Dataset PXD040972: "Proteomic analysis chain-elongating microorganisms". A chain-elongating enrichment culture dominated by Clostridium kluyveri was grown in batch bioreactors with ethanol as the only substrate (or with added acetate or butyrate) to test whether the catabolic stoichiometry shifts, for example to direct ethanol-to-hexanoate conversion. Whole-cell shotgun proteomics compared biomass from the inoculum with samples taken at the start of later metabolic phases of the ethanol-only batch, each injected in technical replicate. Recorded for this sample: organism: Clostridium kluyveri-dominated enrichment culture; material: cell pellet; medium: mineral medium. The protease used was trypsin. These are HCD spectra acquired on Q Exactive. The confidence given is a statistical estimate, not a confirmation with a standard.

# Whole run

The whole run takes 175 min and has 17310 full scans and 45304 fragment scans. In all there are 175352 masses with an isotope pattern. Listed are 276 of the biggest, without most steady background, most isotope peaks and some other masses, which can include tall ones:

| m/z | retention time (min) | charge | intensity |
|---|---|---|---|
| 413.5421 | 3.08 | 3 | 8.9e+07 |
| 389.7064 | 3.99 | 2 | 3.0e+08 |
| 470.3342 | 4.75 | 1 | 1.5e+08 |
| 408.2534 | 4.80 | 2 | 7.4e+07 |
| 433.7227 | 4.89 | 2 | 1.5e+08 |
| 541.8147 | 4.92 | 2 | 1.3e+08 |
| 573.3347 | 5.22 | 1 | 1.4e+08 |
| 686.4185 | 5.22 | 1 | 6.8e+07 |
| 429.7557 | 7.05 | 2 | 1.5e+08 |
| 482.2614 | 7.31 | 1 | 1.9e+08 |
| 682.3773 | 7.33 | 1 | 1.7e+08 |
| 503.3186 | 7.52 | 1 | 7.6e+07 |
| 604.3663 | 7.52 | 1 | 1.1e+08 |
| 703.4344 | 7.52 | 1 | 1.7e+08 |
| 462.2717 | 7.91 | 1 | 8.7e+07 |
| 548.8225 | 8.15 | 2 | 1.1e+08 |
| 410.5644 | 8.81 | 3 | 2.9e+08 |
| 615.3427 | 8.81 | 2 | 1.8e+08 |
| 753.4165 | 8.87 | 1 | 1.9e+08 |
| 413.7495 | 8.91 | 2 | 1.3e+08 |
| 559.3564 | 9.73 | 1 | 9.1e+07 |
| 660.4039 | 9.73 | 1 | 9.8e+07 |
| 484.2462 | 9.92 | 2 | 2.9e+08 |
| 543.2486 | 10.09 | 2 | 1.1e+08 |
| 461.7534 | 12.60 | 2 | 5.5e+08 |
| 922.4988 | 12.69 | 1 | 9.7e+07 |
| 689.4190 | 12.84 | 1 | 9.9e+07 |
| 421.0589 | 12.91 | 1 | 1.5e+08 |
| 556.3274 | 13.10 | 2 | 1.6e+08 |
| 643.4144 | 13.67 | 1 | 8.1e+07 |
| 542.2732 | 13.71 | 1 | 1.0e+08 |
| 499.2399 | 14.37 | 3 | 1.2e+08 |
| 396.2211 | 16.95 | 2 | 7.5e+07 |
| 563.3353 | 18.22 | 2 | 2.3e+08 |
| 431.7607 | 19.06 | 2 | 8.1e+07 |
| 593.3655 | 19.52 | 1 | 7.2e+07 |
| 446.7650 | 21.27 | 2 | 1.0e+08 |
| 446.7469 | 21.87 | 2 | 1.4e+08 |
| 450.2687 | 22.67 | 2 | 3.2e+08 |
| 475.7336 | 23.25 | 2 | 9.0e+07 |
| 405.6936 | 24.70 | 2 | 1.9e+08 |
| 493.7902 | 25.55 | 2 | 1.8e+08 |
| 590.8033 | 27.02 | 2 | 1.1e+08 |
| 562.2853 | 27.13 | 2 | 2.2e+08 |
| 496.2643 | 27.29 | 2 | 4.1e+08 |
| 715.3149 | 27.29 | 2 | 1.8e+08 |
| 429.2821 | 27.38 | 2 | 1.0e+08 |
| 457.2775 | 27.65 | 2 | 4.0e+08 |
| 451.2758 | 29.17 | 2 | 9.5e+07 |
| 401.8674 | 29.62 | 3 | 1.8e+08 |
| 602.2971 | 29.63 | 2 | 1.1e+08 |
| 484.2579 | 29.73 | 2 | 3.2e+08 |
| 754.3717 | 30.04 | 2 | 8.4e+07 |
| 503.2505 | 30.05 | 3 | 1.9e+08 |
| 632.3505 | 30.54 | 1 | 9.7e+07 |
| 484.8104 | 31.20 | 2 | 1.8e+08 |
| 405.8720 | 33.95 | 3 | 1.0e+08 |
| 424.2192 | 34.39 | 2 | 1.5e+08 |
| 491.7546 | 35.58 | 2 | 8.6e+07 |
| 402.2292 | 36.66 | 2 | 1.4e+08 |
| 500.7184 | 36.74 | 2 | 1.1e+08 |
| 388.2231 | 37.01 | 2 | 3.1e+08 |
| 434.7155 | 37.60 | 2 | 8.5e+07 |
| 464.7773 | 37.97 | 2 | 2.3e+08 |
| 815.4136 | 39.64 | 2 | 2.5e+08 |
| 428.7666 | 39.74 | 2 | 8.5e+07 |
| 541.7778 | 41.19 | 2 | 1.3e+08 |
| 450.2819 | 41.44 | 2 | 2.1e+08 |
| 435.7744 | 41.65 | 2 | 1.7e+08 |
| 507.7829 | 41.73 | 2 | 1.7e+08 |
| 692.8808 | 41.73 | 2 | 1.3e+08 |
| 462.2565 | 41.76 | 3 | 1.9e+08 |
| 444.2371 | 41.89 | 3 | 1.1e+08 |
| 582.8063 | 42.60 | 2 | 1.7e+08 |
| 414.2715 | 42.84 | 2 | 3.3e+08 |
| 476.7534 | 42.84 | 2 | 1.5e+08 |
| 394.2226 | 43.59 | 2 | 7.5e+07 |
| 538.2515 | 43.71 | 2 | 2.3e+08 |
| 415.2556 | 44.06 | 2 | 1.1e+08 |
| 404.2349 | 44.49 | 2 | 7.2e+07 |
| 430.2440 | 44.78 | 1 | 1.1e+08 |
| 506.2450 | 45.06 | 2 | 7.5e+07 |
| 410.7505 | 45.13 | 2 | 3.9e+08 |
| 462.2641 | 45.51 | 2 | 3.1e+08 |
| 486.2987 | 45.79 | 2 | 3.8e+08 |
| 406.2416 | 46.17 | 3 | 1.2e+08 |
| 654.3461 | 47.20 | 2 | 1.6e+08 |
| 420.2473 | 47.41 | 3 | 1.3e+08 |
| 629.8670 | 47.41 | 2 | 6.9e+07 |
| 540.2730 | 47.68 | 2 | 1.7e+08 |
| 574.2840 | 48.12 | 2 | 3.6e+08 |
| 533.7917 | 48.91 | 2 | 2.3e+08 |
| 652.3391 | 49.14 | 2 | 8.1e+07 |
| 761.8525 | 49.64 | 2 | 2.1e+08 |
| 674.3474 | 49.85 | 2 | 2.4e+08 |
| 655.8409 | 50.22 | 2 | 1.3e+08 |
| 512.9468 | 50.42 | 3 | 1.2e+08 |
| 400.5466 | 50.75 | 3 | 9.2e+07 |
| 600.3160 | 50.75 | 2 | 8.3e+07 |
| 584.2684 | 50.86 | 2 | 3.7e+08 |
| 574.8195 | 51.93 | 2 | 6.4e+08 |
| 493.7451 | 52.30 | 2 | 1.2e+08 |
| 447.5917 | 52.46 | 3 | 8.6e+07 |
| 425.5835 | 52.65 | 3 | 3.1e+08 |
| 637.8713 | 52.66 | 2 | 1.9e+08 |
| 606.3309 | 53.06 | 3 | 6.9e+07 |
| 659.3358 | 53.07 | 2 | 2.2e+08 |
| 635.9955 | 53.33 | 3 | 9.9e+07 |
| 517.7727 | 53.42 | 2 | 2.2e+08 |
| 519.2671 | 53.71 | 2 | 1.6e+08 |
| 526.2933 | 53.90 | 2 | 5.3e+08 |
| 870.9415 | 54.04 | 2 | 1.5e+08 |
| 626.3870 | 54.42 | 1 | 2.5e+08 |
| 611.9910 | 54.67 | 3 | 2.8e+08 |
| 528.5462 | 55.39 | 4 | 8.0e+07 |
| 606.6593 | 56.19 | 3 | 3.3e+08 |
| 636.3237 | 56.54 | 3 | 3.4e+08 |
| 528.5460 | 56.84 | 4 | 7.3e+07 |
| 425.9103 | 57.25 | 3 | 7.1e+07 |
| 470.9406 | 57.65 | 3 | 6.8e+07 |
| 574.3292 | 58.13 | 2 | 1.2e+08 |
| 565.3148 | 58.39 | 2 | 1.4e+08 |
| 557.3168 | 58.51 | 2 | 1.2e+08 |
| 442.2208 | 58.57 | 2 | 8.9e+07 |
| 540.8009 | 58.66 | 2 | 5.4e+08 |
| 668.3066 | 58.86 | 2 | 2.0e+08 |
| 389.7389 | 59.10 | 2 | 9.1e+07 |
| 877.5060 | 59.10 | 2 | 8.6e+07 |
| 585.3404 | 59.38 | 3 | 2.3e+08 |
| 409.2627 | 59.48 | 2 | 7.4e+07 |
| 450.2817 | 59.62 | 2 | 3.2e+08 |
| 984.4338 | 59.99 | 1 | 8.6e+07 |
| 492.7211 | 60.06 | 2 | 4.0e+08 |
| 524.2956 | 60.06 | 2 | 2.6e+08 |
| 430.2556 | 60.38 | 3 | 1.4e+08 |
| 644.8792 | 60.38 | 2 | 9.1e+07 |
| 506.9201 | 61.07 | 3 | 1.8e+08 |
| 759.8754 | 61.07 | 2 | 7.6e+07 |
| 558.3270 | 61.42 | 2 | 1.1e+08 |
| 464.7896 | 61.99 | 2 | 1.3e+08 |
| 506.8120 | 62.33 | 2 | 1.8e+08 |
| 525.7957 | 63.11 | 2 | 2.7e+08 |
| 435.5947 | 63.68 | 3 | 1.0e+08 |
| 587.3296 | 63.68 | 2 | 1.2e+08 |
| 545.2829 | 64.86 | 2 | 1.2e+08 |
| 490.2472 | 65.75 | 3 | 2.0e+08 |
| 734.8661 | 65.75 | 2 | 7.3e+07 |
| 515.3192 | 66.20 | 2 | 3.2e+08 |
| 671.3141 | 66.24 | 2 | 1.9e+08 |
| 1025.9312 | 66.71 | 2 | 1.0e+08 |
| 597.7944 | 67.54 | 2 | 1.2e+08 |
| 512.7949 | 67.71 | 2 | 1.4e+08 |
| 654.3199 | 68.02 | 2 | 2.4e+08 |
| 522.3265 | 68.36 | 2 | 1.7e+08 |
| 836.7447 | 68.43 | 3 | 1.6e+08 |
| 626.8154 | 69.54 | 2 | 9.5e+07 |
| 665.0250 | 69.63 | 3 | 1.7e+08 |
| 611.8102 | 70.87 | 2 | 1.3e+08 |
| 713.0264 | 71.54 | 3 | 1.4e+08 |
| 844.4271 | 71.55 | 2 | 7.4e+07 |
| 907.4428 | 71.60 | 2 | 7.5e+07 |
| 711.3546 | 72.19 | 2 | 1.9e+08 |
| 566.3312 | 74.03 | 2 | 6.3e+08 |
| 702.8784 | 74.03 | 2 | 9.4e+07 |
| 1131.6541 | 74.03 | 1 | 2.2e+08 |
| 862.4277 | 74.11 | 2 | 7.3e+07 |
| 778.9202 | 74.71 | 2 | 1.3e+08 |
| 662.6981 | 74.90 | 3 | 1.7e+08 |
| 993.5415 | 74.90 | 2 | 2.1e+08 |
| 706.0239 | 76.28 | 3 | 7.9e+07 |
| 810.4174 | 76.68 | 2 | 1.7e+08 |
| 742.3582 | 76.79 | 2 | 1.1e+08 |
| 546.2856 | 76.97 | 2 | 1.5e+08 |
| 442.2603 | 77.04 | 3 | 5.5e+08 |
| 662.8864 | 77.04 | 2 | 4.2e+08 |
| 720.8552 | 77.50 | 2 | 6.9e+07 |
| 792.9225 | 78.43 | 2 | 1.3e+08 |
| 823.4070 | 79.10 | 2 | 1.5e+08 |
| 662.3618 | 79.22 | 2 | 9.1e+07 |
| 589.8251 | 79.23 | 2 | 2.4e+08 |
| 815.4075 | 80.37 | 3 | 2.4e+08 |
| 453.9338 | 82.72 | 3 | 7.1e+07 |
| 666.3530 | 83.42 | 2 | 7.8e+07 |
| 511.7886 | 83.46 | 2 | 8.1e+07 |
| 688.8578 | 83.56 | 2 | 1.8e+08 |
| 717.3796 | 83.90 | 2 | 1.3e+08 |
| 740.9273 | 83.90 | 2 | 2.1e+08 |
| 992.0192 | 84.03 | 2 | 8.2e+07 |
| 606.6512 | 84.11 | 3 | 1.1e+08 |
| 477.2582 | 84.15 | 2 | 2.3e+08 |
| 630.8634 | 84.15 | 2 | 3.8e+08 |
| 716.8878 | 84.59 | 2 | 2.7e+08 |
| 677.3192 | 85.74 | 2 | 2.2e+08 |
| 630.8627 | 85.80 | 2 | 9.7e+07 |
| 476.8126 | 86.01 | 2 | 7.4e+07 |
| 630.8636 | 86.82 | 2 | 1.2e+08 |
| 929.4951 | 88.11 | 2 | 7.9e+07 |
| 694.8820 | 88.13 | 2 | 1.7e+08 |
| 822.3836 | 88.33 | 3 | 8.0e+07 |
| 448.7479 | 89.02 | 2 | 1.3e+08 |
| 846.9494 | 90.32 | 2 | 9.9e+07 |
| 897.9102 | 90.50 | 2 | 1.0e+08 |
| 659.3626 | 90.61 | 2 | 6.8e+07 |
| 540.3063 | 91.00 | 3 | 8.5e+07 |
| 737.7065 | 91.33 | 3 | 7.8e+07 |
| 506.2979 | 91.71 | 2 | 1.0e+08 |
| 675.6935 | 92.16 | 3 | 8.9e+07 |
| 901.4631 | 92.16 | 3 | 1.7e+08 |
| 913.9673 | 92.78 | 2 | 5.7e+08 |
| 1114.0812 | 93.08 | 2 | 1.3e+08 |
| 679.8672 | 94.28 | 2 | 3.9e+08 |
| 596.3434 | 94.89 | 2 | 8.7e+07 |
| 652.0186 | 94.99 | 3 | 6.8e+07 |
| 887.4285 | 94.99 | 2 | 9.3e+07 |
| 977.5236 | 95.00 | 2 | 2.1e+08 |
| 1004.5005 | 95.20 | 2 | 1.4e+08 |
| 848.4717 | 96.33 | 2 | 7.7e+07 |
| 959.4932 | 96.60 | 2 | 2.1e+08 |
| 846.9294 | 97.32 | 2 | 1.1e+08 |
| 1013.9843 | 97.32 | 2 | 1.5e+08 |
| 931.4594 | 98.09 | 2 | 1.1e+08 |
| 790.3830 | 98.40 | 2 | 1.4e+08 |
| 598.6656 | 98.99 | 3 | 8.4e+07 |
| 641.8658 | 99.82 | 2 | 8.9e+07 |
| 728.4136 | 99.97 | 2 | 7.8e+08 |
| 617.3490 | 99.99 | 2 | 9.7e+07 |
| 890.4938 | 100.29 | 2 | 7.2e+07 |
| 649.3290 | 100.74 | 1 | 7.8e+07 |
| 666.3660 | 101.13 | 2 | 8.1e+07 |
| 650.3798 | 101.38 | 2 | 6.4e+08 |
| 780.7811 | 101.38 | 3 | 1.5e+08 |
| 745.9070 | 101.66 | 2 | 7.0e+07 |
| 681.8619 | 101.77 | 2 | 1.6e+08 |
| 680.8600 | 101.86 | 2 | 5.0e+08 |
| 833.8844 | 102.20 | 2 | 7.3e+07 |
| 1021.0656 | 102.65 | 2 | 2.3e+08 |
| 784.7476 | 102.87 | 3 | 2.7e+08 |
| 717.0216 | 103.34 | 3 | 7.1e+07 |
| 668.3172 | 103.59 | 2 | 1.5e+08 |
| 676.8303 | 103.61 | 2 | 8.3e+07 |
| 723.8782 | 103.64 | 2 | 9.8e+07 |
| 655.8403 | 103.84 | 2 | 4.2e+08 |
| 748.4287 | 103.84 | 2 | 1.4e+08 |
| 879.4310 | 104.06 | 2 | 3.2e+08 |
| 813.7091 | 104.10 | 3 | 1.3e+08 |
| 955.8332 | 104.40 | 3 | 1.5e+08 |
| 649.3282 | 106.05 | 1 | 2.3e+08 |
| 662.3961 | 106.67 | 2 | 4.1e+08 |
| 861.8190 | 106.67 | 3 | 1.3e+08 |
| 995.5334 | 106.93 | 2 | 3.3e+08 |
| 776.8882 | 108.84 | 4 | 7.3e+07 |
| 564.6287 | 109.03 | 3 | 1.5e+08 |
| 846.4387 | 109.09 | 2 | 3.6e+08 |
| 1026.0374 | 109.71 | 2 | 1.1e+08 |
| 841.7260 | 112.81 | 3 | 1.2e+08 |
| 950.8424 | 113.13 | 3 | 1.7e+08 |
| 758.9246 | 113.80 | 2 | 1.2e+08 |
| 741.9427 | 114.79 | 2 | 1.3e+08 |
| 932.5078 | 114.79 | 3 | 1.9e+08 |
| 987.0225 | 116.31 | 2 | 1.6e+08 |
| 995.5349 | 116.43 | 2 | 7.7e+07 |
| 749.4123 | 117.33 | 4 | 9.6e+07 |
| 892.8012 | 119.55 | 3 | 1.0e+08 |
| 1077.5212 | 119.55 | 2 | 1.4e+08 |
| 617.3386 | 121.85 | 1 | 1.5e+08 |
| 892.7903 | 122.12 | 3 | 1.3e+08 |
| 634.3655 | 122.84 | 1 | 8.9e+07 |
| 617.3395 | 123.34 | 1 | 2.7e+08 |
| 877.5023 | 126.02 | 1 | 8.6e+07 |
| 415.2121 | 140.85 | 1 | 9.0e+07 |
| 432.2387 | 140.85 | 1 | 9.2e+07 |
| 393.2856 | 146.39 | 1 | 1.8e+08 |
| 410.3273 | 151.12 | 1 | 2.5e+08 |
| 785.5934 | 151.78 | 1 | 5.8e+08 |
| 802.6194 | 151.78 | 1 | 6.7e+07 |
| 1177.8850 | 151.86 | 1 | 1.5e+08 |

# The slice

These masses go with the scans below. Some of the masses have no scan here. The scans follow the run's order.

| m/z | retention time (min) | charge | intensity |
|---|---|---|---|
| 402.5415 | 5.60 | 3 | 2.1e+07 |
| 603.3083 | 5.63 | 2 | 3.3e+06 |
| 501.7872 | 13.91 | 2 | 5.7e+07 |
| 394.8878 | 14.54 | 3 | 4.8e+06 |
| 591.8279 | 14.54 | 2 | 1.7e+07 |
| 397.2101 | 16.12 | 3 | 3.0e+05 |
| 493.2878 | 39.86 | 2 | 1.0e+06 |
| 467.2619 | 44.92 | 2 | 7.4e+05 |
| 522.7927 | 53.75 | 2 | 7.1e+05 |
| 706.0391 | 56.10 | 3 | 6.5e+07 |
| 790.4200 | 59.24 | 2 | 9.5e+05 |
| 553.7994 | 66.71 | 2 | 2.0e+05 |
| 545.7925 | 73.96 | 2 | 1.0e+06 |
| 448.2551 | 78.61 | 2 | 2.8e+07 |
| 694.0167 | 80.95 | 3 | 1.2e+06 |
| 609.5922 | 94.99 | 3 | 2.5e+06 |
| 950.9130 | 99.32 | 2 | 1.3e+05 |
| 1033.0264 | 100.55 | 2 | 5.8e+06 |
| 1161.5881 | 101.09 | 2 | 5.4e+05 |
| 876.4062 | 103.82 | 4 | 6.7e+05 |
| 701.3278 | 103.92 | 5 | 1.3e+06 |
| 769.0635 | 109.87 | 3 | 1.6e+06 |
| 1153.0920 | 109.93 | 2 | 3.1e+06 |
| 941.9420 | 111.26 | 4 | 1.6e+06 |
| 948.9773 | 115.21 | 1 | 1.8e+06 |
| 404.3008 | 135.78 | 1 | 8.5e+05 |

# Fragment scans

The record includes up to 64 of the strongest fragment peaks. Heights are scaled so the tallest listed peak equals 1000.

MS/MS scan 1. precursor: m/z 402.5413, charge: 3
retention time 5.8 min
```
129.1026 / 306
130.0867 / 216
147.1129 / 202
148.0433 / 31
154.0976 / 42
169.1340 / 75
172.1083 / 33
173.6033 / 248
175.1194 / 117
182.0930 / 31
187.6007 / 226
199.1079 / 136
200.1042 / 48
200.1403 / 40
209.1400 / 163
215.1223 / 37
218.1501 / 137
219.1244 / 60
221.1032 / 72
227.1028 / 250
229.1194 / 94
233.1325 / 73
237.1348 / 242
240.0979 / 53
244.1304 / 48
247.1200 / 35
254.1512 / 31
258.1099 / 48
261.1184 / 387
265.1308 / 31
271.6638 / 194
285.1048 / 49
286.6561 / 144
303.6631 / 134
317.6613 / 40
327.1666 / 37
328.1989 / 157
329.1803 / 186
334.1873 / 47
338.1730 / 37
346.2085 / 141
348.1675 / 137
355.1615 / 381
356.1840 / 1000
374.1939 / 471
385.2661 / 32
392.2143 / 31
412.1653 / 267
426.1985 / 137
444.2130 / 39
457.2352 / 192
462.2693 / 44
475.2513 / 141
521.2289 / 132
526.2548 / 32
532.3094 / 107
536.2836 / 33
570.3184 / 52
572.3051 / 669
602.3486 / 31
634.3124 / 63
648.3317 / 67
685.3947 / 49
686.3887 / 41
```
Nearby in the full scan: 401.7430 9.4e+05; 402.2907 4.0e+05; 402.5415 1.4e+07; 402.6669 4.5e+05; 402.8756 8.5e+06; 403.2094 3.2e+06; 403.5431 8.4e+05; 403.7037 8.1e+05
Call: HVHM(+15.99)LPEQAK 0.99
Matched peaks:
147.1129 y1
218.1501 y2
346.2085 y3
475.2513 y4
572.3051 y5
286.6561 y5^2
685.3947 y6
237.1348 b2
374.1939 b3
187.6007 b3^2
521.2289 b4
261.1184 b4^2
634.3124 b5
317.6613 b5^2
129.1026 y1-H2O
130.0867 y1-NH3
200.1403 y2-H2O
328.1989 y3-H2O
329.1803 y3-NH3
219.1244 b2-H2O
356.1840 b3-H2O
570.3184 b5-CH4SO
209.1400 a2
172.1083 internal-QA-CO
199.1079 internal-PE-CO
200.1042 internal-QA
227.1028 internal-PE
240.0979 internal-EQ-H2O
258.1099 internal-EQ
355.1615 internal-PEQ
426.1985 internal-PEQA

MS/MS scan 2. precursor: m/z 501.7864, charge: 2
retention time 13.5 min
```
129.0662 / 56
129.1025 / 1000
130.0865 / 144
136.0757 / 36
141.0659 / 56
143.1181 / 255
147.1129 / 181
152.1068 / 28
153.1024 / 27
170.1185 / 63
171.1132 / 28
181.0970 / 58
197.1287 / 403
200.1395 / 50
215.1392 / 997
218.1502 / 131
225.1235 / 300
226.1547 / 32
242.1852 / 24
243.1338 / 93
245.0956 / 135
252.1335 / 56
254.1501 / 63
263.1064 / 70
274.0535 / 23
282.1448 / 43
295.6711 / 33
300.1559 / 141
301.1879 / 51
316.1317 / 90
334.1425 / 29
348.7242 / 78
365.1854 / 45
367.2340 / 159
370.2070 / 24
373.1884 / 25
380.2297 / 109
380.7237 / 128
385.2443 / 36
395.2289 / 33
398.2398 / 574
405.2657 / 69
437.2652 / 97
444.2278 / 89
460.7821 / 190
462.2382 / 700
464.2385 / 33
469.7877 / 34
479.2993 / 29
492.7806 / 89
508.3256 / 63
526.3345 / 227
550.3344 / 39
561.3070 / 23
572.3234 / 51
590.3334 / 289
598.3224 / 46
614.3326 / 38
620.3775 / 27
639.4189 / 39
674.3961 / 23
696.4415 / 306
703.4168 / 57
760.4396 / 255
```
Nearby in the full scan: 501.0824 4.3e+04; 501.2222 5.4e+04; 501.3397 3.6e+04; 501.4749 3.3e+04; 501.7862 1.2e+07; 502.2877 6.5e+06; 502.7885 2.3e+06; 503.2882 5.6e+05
Call: no reliable match

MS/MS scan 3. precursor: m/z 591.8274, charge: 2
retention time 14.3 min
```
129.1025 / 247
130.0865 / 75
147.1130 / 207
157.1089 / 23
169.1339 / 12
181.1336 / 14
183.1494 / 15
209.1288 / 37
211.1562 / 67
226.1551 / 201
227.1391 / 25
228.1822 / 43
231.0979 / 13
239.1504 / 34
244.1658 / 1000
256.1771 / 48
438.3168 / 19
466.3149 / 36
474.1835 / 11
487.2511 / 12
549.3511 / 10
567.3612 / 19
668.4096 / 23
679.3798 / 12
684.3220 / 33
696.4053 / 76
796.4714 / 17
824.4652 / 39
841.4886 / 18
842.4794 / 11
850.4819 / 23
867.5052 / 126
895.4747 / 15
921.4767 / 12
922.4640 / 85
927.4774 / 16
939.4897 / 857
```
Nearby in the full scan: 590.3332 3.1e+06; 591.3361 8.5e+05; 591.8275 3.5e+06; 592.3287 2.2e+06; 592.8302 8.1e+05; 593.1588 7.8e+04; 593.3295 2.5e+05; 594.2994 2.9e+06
Call: RVPITEQDPK 0.99
Matched peaks:
147.1130 y1
244.1658 y2
487.2511 y4
927.4774 y8
256.1771 b2
466.3149 b4
567.3612 b5
696.4053 b6
824.4652 b7
939.4897 b8
129.1025 y1-H2O
130.0865 y1-NH3
226.1551 y2-H2O
227.1391 y2-NH3
239.1504 b2-NH3
549.3511 b5-H2O
679.3798 b6-NH3
921.4767 b8-H2O
922.4640 b8-NH3
228.1822 a2
438.3168 a4
668.4096 a6
796.4714 a7
231.0979 internal-TE
474.1835 internal-TEQD
684.3220 internal-PITEQD

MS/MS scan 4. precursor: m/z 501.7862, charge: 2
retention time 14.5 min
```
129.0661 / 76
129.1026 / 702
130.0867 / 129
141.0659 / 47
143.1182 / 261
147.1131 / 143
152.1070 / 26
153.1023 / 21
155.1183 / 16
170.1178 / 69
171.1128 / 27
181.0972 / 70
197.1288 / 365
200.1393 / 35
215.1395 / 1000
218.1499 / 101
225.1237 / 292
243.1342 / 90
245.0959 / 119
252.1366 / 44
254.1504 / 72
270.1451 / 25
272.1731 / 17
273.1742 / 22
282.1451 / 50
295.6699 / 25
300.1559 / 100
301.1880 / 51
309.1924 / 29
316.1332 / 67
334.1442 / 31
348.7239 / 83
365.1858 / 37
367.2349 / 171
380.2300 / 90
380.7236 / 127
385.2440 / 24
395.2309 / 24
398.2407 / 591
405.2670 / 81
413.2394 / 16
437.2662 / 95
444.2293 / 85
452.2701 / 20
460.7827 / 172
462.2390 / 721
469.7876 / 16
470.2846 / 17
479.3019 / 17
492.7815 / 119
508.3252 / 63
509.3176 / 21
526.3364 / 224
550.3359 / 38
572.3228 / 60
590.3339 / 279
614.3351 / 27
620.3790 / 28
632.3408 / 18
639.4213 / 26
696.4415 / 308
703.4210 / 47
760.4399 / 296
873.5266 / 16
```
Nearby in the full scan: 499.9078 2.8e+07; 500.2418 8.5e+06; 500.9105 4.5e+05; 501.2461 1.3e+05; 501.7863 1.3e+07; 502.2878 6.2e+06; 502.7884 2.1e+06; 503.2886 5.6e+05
Call: none found

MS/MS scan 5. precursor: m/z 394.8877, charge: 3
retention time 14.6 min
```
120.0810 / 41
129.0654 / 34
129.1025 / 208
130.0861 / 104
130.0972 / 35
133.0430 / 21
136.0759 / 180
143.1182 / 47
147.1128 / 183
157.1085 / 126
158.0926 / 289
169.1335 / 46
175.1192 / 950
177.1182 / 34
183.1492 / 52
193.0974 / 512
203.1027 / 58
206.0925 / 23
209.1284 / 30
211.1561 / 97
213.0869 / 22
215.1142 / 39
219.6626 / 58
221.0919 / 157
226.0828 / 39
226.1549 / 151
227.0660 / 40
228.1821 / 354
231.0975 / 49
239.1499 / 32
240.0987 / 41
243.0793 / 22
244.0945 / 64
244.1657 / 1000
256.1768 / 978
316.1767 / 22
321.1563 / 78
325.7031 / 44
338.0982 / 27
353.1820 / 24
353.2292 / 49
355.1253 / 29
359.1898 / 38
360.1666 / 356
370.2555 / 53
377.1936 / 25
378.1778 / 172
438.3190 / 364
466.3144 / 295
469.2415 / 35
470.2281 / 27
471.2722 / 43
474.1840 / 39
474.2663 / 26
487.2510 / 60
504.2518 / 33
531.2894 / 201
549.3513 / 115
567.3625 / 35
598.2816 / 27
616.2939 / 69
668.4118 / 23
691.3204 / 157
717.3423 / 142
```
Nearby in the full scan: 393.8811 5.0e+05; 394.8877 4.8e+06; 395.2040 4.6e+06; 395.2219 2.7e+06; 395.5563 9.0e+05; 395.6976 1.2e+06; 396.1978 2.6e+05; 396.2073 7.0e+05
Same neutral mass as scan 3, in a different charge state and at about the same time. Recurring here: that scan's b2, b4, b5, y1, y2 and y4.
Call: RVPITEQDPK 0.99
Matched peaks:
147.1128 y1
244.1657 y2
359.1898 y3
487.2510 y4
616.2939 y5
717.3423 y6
256.1768 b2
353.2292 b3
177.1182 b3^2
466.3144 b4
567.3625 b5
129.1025 y1-H2O
130.0861 y1-NH3
226.1549 y2-H2O
469.2415 y4-H2O
470.2281 y4-NH3
598.2816 y5-H2O
239.1499 b2-NH3
120.0810 b2-NH3^2
549.3513 b5-H2O
228.1821 a2
438.3190 a4
203.1027 internal-TE-CO
213.0869 internal-DP
231.0975 internal-TE
244.0945 internal-QD
474.1840 internal-TEQD

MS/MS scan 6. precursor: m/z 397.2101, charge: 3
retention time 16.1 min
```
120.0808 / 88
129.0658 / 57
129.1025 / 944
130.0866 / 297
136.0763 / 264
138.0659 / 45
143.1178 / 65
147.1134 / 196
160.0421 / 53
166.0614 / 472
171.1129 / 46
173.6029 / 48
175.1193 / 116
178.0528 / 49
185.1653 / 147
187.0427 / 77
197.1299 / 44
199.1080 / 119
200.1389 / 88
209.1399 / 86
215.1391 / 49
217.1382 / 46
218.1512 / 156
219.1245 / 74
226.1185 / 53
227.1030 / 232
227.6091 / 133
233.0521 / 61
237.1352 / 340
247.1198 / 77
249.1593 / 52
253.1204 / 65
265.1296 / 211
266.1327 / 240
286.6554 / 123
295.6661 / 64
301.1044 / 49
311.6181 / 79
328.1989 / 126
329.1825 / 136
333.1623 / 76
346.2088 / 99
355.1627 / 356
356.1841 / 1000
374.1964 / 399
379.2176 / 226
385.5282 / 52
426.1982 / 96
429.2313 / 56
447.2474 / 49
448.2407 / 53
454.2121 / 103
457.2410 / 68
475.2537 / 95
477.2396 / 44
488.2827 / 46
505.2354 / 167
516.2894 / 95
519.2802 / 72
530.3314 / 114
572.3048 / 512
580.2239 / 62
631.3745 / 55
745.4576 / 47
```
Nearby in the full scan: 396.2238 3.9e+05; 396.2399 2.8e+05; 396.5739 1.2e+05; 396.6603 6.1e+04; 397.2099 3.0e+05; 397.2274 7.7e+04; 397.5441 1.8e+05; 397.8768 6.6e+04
Against scan 1, the neutral mass is about 15.99 Da lighter. Recurring here: scan 1's b2, b3, y1, y2, y3, y4, y5 and y5^2. Shifted by that mass, divided by the ion's charge: that scan's b4 to 505.2354, b4^2 to 253.1204.
Call: HVHMLPEQAK 0.99
Matched peaks:
147.1134 y1
218.1512 y2
346.2088 y3
475.2537 y4
572.3048 y5
286.6554 y5^2
477.2396 y8^2
237.1352 b2
374.1964 b3
505.2354 b4
253.1204 b4^2
129.1025 y1-H2O
130.0866 y1-NH3
200.1389 y2-H2O
328.1989 y3-H2O
329.1825 y3-NH3
457.2410 y4-H2O
219.1245 b2-H2O
356.1841 b3-H2O
209.1399 a2
199.1080 internal-PE-CO
227.1030 internal-PE
355.1627 internal-PEQ
426.1982 internal-PEQA

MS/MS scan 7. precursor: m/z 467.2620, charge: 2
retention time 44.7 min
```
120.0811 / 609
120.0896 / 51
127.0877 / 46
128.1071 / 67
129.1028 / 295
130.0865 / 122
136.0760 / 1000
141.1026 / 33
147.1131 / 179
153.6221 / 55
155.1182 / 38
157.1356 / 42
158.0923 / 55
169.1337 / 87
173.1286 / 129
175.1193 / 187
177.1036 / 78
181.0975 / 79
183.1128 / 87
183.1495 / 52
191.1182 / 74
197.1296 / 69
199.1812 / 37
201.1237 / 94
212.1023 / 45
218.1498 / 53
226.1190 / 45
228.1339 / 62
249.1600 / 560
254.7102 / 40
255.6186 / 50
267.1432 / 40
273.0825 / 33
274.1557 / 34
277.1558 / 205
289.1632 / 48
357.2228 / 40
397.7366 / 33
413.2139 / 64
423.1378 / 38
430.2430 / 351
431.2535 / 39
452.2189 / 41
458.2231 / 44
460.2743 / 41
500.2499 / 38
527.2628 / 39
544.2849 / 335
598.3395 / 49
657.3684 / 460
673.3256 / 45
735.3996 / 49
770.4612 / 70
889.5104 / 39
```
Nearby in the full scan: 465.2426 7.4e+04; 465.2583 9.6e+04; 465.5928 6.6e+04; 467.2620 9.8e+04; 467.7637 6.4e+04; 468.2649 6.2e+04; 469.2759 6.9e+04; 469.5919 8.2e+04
Call: YLINPTGR 0.99
Matched peaks:
175.1193 y1
430.2430 y4
544.2849 y5
657.3684 y6
770.4612 y7
277.1558 b2
158.0923 y1-NH3
413.2139 y4-NH3
527.2628 y5-NH3
249.1600 a2
212.1023 internal-NP
228.1339 internal-IN
136.0760 imm(Y)

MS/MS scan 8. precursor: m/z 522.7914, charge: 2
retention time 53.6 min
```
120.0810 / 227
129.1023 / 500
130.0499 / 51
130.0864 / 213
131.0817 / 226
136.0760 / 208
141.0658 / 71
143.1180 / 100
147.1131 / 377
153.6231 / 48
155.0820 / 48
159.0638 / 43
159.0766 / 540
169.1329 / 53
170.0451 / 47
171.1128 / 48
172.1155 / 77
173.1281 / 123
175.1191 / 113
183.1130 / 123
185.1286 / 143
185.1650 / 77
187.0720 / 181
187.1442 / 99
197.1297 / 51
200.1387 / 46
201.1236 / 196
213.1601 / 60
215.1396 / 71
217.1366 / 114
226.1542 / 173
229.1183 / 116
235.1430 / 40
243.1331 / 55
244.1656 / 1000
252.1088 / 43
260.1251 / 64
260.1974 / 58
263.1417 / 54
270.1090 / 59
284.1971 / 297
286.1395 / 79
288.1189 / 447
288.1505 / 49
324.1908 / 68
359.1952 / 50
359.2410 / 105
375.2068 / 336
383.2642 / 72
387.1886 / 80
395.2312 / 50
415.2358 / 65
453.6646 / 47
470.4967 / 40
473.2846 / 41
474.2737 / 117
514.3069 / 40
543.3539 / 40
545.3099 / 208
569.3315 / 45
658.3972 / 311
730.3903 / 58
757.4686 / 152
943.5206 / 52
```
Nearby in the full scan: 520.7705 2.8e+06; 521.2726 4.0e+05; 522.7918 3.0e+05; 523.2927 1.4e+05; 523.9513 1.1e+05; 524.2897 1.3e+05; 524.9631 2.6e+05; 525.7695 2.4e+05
Call: TGEVLAVMPK 0.99
Matched peaks:
147.1131 y1
244.1656 y2
375.2068 y3
474.2737 y4
545.3099 y5
658.3972 y6
757.4686 y7
943.5206 y9
159.0766 b2
288.1189 b3
387.1886 b4
129.1023 y1-H2O
130.0864 y1-NH3
226.1542 y2-H2O
141.0658 b2-H2O
270.1090 b3-H2O
131.0817 a2
260.1251 a3
359.1952 a4
143.1180 internal-AV-CO
171.1128 internal-AV
185.1286 internal-LA
185.1650 internal-VL-CO
187.0720 internal-GE
201.1236 internal-EV-CO
213.1601 internal-VL
229.1183 internal-EV
284.1971 internal-VLA
286.1395 internal-GEV
383.2642 internal-VLAV
415.2358 internal-LAVM

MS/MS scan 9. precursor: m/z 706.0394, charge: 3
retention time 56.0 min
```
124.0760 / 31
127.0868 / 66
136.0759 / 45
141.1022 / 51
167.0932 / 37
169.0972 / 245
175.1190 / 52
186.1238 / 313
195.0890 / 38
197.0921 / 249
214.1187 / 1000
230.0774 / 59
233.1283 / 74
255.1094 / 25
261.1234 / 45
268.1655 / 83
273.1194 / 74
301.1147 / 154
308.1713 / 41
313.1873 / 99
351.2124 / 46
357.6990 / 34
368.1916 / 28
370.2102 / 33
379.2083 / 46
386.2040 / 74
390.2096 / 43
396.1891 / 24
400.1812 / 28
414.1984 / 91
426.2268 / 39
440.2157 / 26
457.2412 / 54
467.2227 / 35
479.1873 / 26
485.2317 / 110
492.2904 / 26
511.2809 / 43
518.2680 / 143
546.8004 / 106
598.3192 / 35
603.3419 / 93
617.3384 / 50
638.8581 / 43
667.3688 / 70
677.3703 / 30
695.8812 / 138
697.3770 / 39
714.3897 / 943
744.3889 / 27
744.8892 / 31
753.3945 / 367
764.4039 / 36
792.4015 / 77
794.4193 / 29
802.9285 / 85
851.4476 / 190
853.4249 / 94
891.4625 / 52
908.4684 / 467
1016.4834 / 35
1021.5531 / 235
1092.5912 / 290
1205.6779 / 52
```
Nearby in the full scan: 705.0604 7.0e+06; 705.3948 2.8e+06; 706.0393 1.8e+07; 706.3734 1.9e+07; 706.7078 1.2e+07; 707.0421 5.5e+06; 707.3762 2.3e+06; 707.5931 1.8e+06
Call: LANDIRTALENAIEEASQR isolated at M+2 0.35
Matched peaks:
175.1190 y1
390.2096 y3
908.4684 y16^2
414.1984 b4
396.1891 b4-H2O
386.2040 a4

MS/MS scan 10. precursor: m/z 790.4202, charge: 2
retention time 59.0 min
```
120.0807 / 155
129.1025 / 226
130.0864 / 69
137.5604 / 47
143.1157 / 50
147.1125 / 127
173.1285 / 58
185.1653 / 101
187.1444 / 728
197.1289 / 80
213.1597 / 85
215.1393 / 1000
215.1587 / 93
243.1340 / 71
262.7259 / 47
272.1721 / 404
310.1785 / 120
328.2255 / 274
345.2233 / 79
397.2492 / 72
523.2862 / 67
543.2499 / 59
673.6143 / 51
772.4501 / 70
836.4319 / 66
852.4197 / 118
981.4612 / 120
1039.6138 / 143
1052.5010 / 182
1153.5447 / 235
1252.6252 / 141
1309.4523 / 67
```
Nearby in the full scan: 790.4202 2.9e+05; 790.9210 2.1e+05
Call: TLIVTAESNQNVYK 0.99
Matched peaks:
147.1125 y1
310.1785 y2
523.2862 y4
852.4197 y7
981.4612 y8
1052.5010 y9
1153.5447 y10
1252.6252 y11
215.1393 b2
328.2255 b3
129.1025 y1-H2O
130.0864 y1-NH3
197.1289 b2-H2O
187.1444 a2
185.1653 internal-IV-CO
213.1597 internal-IV

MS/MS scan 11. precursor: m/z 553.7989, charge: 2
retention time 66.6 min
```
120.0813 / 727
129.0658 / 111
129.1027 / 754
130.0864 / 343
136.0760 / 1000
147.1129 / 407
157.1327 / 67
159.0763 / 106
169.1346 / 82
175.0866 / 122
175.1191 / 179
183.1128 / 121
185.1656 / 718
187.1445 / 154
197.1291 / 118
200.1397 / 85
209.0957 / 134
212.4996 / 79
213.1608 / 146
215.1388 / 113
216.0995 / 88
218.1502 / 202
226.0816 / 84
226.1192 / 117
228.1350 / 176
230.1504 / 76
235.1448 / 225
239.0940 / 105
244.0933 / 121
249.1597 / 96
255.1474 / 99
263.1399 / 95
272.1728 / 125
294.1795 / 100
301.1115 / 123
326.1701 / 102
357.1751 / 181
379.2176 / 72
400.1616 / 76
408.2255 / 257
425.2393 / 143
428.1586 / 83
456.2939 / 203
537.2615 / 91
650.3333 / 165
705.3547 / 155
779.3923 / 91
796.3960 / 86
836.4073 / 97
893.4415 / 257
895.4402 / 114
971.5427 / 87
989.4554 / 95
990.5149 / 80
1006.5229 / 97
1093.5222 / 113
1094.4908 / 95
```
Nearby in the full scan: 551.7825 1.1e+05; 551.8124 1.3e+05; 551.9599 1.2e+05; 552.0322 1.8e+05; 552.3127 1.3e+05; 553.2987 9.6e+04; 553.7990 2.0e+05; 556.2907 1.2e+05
Call: VLNELENFK isolated at M+1 0.99
Matched peaks:
147.1129 y1
294.1795 y2
408.2255 y3
537.2615 y4
779.3923 y6
893.4415 y7
1006.5229 y8
213.1608 b2
129.1027 y1-H2O
130.0864 y1-NH3
185.1656 a2
357.1751 internal-LNE
120.0813 imm(F)

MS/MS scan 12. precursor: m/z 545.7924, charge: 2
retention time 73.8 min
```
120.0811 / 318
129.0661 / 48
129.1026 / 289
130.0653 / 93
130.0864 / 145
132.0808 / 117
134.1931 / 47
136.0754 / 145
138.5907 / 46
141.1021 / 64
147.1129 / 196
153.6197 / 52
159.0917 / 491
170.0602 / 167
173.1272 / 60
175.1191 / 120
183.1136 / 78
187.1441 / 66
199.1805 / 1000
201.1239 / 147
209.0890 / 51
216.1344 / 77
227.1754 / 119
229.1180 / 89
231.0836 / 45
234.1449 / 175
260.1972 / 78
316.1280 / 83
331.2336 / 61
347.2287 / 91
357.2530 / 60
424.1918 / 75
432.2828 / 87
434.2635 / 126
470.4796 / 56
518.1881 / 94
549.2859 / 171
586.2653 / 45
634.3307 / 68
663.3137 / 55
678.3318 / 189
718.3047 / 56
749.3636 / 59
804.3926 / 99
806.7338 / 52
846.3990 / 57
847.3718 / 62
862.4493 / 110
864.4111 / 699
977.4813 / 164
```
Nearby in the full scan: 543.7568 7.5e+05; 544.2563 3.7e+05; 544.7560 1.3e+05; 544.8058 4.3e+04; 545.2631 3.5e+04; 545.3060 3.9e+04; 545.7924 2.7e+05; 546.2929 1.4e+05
Call: LIWEDSLSK 0.99
Matched peaks:
147.1129 y1
234.1449 y2
347.2287 y3
434.2635 y4
549.2859 y5
678.3318 y6
864.4111 y7
227.1754 b2
129.1026 y1-H2O
130.0864 y1-NH3
216.1344 y2-H2O
846.3990 y7-H2O
424.1918 y7-NH3^2
199.1805 a2
173.1272 internal-SL-CO
183.1136 internal-SL-H2O
201.1239 internal-SL
316.1280 internal-WE
518.1881 internal-WEDS
159.0917 imm(W)

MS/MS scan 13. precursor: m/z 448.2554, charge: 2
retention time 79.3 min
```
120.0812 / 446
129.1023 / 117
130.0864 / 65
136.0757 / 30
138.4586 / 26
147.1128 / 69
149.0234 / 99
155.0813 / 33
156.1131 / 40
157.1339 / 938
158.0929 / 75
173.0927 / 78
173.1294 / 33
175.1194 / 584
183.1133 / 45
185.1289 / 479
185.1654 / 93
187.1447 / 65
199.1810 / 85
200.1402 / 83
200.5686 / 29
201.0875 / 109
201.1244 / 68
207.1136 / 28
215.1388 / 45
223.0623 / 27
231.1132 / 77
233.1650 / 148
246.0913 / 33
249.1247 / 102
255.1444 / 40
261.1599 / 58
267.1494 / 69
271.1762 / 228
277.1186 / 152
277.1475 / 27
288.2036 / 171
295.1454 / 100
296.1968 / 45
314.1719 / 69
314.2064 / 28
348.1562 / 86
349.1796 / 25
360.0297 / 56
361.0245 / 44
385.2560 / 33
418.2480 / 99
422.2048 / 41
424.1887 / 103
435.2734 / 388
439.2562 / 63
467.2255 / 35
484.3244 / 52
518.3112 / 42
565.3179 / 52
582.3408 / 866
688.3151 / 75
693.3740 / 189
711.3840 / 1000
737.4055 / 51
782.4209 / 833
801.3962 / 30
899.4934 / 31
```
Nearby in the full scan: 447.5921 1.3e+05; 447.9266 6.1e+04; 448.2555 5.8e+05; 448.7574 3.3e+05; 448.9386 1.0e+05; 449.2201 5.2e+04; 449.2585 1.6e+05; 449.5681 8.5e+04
Call: LAEFFIR 0.99
Matched peaks:
175.1194 y1
288.2036 y2
435.2734 y3
582.3408 y4
711.3840 y5
782.4209 y6
185.1289 b2
314.1719 b3
158.0929 y1-NH3
271.1762 y2-NH3
418.2480 y3-NH3
565.3179 y4-NH3
693.3740 y5-H2O
157.1339 a2
173.0927 internal-AE-CO
201.0875 internal-AE
233.1650 internal-FI-CO
249.1247 internal-EF-CO
261.1599 internal-FI
267.1494 internal-FF-CO
277.1186 internal-EF
295.1454 internal-FF
348.1562 internal-AEF
424.1887 internal-EFF
120.0812 imm(F)

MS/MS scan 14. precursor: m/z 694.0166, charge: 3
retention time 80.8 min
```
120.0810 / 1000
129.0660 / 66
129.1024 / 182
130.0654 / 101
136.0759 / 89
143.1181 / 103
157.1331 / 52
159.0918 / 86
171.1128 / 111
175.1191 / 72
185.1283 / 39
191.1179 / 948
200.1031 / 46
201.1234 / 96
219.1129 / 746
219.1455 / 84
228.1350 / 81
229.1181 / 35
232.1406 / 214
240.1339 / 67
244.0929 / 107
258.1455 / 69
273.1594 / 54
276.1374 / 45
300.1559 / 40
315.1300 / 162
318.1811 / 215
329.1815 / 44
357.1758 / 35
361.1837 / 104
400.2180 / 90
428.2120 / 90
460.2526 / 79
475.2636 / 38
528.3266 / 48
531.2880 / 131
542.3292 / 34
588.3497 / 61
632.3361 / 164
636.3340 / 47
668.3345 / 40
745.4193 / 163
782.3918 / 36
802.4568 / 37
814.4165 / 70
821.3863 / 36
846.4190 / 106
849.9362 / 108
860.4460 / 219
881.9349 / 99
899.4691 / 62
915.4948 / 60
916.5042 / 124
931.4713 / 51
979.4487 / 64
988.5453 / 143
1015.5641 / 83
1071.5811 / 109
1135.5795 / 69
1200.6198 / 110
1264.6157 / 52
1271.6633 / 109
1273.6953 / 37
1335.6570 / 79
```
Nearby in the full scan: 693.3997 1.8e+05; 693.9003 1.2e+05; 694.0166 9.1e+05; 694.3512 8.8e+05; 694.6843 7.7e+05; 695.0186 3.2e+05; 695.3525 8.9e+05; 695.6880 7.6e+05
Call: AFVAGADIAEM(+15.99)KDLTAVEGR 0.99
Matched peaks:
175.1191 y1
232.1406 y2
361.1837 y3
460.2526 y4
531.2880 y5
632.3361 y6
745.4193 y7
860.4460 y8
988.5453 y9
1135.5795 y10
1264.6157 y11
1335.6570 y12
668.3345 y12^2
782.3918 y14^2
846.4190 y16^2
881.9349 y17^2
931.4713 y18^2
219.1129 b2
318.1811 b3
1071.5811 y10-CH4SO
1200.6198 y11-CH4SO
1271.6633 y12-CH4SO
636.3340 y12-CH4SO^2
814.4165 y16-CH4SO^2
849.9362 y17-CH4SO^2
899.4691 y18-CH4SO^2
191.1179 a2
129.0660 internal-AG
143.1181 internal-VA-CO
157.1331 internal-IA-CO
171.1128 internal-VA
185.1283 internal-IA
200.1031 internal-AGA
201.1234 internal-DI-CO
228.1350 internal-VAG
229.1181 internal-DI
244.0929 internal-GAD
276.1374 internal-M(+15.99)K
300.1559 internal-ADI
315.1300 internal-AGAD
357.1758 internal-GADI
120.0810 imm(F)

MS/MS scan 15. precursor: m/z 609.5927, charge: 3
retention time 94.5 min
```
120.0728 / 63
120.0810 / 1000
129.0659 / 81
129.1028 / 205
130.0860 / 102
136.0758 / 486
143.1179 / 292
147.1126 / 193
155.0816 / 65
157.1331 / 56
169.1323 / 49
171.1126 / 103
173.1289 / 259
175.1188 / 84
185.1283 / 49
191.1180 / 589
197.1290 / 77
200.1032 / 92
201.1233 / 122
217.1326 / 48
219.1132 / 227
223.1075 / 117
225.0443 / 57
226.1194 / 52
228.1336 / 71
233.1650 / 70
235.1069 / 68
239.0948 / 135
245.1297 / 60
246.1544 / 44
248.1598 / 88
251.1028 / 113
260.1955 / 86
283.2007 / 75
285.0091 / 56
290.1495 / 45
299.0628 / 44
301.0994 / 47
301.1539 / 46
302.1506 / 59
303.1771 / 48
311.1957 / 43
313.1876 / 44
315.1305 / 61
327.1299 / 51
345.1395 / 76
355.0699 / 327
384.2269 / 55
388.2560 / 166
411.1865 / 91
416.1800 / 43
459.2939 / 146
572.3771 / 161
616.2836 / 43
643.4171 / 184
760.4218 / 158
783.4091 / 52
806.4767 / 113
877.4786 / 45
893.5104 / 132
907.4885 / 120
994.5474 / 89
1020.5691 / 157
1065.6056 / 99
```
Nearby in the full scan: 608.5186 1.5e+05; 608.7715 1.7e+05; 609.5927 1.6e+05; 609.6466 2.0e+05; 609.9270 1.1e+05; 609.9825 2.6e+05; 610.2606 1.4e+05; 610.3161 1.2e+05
Call: unassigned

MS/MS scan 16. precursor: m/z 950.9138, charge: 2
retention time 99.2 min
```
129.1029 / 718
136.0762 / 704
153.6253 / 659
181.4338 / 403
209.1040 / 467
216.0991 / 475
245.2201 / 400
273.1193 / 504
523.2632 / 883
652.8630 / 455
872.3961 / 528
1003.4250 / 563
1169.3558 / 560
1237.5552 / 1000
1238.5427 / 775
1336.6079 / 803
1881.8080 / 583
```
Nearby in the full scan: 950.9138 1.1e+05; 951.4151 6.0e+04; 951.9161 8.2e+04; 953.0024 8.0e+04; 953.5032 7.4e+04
Call: SQGYEVYAMSFDYGQR 0.90
Matched peaks:
523.2632 y4
872.3961 y7
1003.4250 y8
1237.5552 y10
1336.6079 y11
216.0991 b2
273.1193 b3
136.0762 imm(Y)

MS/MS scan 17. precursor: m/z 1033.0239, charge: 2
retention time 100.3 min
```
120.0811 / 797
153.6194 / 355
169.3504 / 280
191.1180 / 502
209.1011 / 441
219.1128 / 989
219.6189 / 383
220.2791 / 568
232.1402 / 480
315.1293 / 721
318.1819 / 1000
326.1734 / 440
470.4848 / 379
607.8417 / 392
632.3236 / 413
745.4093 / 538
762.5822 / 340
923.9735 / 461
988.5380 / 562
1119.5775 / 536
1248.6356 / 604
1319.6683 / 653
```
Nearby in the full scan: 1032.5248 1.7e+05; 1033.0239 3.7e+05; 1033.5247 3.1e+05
Call: AFVAGADIAEMKDLTAVEGR isolated at M+1 0.90
Matched peaks:
232.1402 y2
632.3236 y6
745.4093 y7
988.5380 y9
1119.5775 y10
1248.6356 y11
1319.6683 y12
219.1128 b2
318.1819 b3
191.1180 a2
315.1293 internal-AGAD
120.0811 imm(F)

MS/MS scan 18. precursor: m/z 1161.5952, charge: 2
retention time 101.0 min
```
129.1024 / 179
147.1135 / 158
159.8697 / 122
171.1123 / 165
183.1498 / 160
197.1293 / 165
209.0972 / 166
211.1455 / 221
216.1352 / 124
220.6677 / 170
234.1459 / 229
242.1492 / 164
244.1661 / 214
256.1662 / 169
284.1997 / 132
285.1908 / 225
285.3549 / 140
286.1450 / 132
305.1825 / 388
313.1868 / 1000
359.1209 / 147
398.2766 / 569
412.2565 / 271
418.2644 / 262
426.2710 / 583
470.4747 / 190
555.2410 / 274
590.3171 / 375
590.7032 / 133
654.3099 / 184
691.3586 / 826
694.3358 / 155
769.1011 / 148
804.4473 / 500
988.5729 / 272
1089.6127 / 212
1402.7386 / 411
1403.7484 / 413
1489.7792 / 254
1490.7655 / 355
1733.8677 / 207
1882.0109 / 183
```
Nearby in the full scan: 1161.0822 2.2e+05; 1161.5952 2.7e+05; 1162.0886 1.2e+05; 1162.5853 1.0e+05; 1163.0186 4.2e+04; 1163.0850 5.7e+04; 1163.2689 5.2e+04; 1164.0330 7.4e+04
Call: AAIGIVC(+57.02)M(+15.99)SPSETAIITGDIASK isolated at M+1 0.99
Matched peaks:
147.1135 y1
234.1459 y2
305.1825 y3
418.2644 y4
590.3171 y6
691.3586 y7
804.4473 y8
988.5729 y10
1089.6127 y11
1402.7386 y14
1489.7792 y15
256.1662 b3
313.1868 b4
426.2710 b5
129.1024 y1-H2O
216.1352 y2-H2O
285.1908 a4
398.2766 a5
171.1123 internal-IG
242.1492 internal-AIG
284.1997 internal-IGI
1403.7484 y14+i

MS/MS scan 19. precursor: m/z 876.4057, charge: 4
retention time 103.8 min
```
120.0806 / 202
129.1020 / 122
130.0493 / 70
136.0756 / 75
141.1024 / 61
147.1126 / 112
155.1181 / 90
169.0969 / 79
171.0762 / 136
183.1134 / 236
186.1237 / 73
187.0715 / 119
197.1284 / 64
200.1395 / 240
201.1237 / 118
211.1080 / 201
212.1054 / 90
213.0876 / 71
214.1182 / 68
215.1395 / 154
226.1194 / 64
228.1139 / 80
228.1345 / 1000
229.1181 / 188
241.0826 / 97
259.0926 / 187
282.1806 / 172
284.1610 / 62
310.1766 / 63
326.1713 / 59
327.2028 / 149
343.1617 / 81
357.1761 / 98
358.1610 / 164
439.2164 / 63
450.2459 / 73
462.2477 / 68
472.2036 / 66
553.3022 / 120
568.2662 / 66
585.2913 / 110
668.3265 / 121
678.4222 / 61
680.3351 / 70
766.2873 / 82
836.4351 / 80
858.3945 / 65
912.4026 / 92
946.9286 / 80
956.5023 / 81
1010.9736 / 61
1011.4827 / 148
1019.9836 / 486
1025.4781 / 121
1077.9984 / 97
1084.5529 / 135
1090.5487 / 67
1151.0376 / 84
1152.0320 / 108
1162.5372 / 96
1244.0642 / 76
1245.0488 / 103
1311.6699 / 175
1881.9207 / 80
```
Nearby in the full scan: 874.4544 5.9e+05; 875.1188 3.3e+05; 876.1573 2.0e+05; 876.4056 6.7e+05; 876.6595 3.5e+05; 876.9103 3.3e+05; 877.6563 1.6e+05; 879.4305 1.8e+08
Call: LNVEEISTEGEFDPNIHNAVMHIEDDKYDK isolated at M+1 0.90
Matched peaks:
147.1126 y1
553.3022 y4
668.3265 y5
912.4026 y7
1025.4781 y8
1162.5372 y9
680.3351 y17^3
1151.0376 y19^2
1244.0642 y21^2
228.1345 b2
327.2028 b3
585.2913 b5
1019.9836 b18^2
129.1020 y1-H2O
1011.4827 y17-NH3^2
211.1080 b2-NH3
310.1766 b3-NH3
439.2164 b4-NH3
568.2662 b5-NH3
1010.9736 b18-H2O^2
200.1395 a2
183.1134 internal-IS-H2O
186.1237 internal-NV-CO
187.0715 internal-EG
201.1237 internal-IS
212.1054 internal-PN
213.0876 internal-DP
214.1182 internal-NV
229.1181 internal-VE
241.0826 internal-EE-H2O
259.0926 internal-EE
343.1617 internal-NVE
358.1610 internal-VEE
462.2477 internal-PNIH
472.2036 internal-NVEE
120.0806 imm(F)
136.0756 imm(Y)

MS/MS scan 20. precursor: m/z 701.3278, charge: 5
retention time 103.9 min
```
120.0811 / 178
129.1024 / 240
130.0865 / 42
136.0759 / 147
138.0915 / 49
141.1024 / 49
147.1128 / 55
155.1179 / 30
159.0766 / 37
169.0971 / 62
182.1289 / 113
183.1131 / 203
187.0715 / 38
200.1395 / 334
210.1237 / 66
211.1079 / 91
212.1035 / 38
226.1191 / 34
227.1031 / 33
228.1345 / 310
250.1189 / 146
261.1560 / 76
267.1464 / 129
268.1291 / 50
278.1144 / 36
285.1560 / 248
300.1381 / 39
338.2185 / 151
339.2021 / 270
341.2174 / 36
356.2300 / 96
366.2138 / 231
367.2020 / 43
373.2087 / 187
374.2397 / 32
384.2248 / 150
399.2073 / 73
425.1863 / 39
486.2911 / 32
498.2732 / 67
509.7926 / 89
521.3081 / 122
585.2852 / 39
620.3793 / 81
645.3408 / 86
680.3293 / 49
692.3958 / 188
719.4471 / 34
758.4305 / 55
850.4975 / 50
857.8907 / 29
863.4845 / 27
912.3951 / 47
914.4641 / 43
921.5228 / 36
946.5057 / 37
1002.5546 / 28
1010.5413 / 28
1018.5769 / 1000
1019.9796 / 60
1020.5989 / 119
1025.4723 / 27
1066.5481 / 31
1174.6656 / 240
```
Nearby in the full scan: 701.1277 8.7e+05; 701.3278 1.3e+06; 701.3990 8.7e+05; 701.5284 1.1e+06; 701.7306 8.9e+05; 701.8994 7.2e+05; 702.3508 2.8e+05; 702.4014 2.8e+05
Call: LNVEEISTEGEFDPNIHNAVMHIEDDKYDK isolated at M+1 0.90
Matched peaks:
147.1128 y1
912.3951 y7
1025.4723 y8
857.8907 y14^2
680.3293 y17^3
228.1345 b2
585.2852 b5
1019.9796 b18^2
129.1024 y1-H2O
130.0865 y1-NH3
210.1237 b2-H2O
211.1079 b2-NH3
200.1395 a2
285.1560 internal-NAV
120.0811 imm(F)
136.0759 imm(Y)

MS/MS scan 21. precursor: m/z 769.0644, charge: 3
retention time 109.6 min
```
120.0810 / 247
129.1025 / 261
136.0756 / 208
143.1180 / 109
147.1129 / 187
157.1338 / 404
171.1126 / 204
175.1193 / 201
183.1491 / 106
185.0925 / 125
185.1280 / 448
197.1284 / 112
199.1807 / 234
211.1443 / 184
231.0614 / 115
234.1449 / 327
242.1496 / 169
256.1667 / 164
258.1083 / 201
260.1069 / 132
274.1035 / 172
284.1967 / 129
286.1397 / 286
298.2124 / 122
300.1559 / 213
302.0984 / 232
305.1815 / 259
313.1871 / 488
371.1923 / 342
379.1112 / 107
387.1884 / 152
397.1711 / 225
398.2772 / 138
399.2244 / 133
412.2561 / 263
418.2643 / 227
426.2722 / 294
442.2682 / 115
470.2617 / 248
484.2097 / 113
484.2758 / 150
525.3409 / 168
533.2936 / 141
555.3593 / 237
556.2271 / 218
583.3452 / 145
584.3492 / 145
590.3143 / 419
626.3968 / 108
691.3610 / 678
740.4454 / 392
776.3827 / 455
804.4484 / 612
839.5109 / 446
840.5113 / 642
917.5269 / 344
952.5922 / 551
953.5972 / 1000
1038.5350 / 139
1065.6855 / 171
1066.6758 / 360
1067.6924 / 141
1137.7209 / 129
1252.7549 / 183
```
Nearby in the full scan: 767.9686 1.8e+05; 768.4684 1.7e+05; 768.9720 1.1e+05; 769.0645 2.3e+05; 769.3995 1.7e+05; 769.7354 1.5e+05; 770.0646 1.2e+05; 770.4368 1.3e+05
Call: AAIGIVC(+57.02)MSPSETAIITGDIASK 0.99
Matched peaks:
147.1129 y1
234.1449 y2
305.1815 y3
418.2643 y4
533.2936 y5
590.3143 y6
691.3610 y7
804.4484 y8
917.5269 y9
256.1667 b3
313.1871 b4
426.2722 b5
525.3409 b6
129.1025 y1-H2O
398.2772 a5
242.1496 internal-AIG
274.1035 internal-TGD
284.1967 internal-IGI
286.1397 internal-GDI
298.2124 internal-AII
300.1559 internal-DIA
379.1112 internal-C(+57.02)MS
387.1884 internal-ITGD

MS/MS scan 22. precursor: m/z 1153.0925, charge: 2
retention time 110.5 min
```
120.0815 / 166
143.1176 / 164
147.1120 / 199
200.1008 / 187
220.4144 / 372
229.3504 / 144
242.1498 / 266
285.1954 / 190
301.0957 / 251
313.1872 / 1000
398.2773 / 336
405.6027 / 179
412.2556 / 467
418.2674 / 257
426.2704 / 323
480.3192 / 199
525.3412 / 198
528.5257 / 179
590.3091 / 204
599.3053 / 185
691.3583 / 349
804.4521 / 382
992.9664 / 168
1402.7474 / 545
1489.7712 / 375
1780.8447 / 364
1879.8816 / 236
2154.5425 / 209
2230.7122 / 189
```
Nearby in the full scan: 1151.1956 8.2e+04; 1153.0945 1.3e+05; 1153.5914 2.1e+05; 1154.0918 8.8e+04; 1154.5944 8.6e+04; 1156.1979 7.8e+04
Same neutral mass as scan 21, in a different charge state. Recurring here: that scan's b4, b5, b6, y1, y4, y6, y7 and y8.
Call: AAIGIVC(+57.02)MSPSETAIITGDIASK 0.90
Matched peaks:
147.1120 y1
418.2674 y4
590.3091 y6
691.3583 y7
804.4521 y8
1402.7474 y14
1489.7712 y15
1780.8447 y17
1879.8816 y18
313.1872 b4
426.2704 b5
525.3412 b6
398.2773 a5
242.1498 internal-AIG
599.3053 internal-PSETAI

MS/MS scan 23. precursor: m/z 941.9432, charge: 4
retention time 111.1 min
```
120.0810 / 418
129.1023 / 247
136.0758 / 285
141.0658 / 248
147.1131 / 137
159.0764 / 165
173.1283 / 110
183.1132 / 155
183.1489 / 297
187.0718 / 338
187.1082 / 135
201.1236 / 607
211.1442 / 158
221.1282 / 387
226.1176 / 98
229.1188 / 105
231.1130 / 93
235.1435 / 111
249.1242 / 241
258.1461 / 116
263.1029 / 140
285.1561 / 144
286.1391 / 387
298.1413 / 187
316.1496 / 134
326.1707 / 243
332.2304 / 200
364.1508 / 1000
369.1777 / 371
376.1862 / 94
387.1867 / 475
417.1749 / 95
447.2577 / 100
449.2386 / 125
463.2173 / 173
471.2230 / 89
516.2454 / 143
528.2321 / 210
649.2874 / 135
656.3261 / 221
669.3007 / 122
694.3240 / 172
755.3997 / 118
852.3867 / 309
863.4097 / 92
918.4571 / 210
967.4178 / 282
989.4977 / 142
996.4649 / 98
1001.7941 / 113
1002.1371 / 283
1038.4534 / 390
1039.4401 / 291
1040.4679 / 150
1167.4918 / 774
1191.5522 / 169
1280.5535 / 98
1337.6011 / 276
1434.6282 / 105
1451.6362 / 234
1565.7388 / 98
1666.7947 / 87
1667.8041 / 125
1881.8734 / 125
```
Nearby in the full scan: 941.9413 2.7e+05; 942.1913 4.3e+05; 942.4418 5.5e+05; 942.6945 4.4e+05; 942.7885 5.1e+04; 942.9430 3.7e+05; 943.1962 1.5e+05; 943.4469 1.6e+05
Call: ADVTFDLPIDSDKVYASDFTLNGIEADSASC(+57.02)DGKK 0.90
Matched peaks:
147.1131 y1
332.2304 y3
447.2577 y4
694.3240 y6
852.3867 y8
967.4178 y9
1038.4534 y10
1167.4918 y11
1337.6011 y13
669.3007 y13^2
1451.6362 y14
1001.7941 y28^3
187.0718 b2
286.1391 b3
387.1867 b4
649.2874 b6
129.1023 y1-H2O
1434.6282 y14-NH3
369.1777 b4-H2O
516.2454 b5-H2O
159.0764 a2
258.1461 a3
173.1283 internal-VT-CO
183.1132 internal-VT-H2O
183.1489 internal-LP-CO
201.1236 internal-VT
211.1442 internal-LP
221.1282 internal-TF-CO
229.1188 internal-DL
231.1130 internal-TF-H2O
249.1242 internal-TF
263.1029 internal-FD
285.1561 internal-LNG
298.1413 internal-DVT-H2O
316.1496 internal-DVT
326.1707 internal-DLP
364.1508 internal-TFD
376.1862 internal-FDL
463.2173 internal-DVTF
528.2321 internal-PIDSD
656.3261 internal-PIDSDK
120.0810 imm(F)
136.0758 imm(Y)
1002.1371 y28^3+i

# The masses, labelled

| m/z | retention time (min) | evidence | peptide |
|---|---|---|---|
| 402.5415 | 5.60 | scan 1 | HVHM(+15.99)LPEQAK |
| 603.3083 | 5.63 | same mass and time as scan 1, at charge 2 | HVHM(+15.99)LPEQAK |
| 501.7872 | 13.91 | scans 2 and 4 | unknown |
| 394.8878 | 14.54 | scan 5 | RVPITEQDPK |
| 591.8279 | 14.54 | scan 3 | RVPITEQDPK |
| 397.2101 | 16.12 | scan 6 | HVHMLPEQAK |
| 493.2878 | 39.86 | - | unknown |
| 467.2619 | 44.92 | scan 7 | YLINPTGR |
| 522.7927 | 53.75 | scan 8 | TGEVLAVMPK |
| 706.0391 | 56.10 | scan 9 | LANDIRTALENAIEEASQR isolated at M+2 (only a guess) |
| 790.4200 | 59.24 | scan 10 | TLIVTAESNQNVYK |
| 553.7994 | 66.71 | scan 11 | VLNELENFK isolated at M+1 |
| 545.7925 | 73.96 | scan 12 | LIWEDSLSK |
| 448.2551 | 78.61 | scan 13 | LAEFFIR |
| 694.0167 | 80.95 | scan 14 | AFVAGADIAEM(+15.99)KDLTAVEGR |
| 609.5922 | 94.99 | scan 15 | unknown |
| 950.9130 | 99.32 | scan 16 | SQGYEVYAMSFDYGQR |
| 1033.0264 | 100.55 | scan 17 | AFVAGADIAEMKDLTAVEGR isolated at M+1 |
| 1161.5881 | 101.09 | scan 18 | AAIGIVC(+57.02)M(+15.99)SPSETAIITGDIASK isolated at M+1 |
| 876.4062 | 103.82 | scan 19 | LNVEEISTEGEFDPNIHNAVMHIEDDKYDK isolated at M+1 |
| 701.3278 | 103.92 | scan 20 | LNVEEISTEGEFDPNIHNAVMHIEDDKYDK isolated at M+1 |
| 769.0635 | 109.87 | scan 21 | AAIGIVC(+57.02)MSPSETAIITGDIASK |
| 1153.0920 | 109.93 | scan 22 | AAIGIVC(+57.02)MSPSETAIITGDIASK |
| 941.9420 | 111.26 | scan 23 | ADVTFDLPIDSDKVYASDFTLNGIEADSASC(+57.02)DGKK |
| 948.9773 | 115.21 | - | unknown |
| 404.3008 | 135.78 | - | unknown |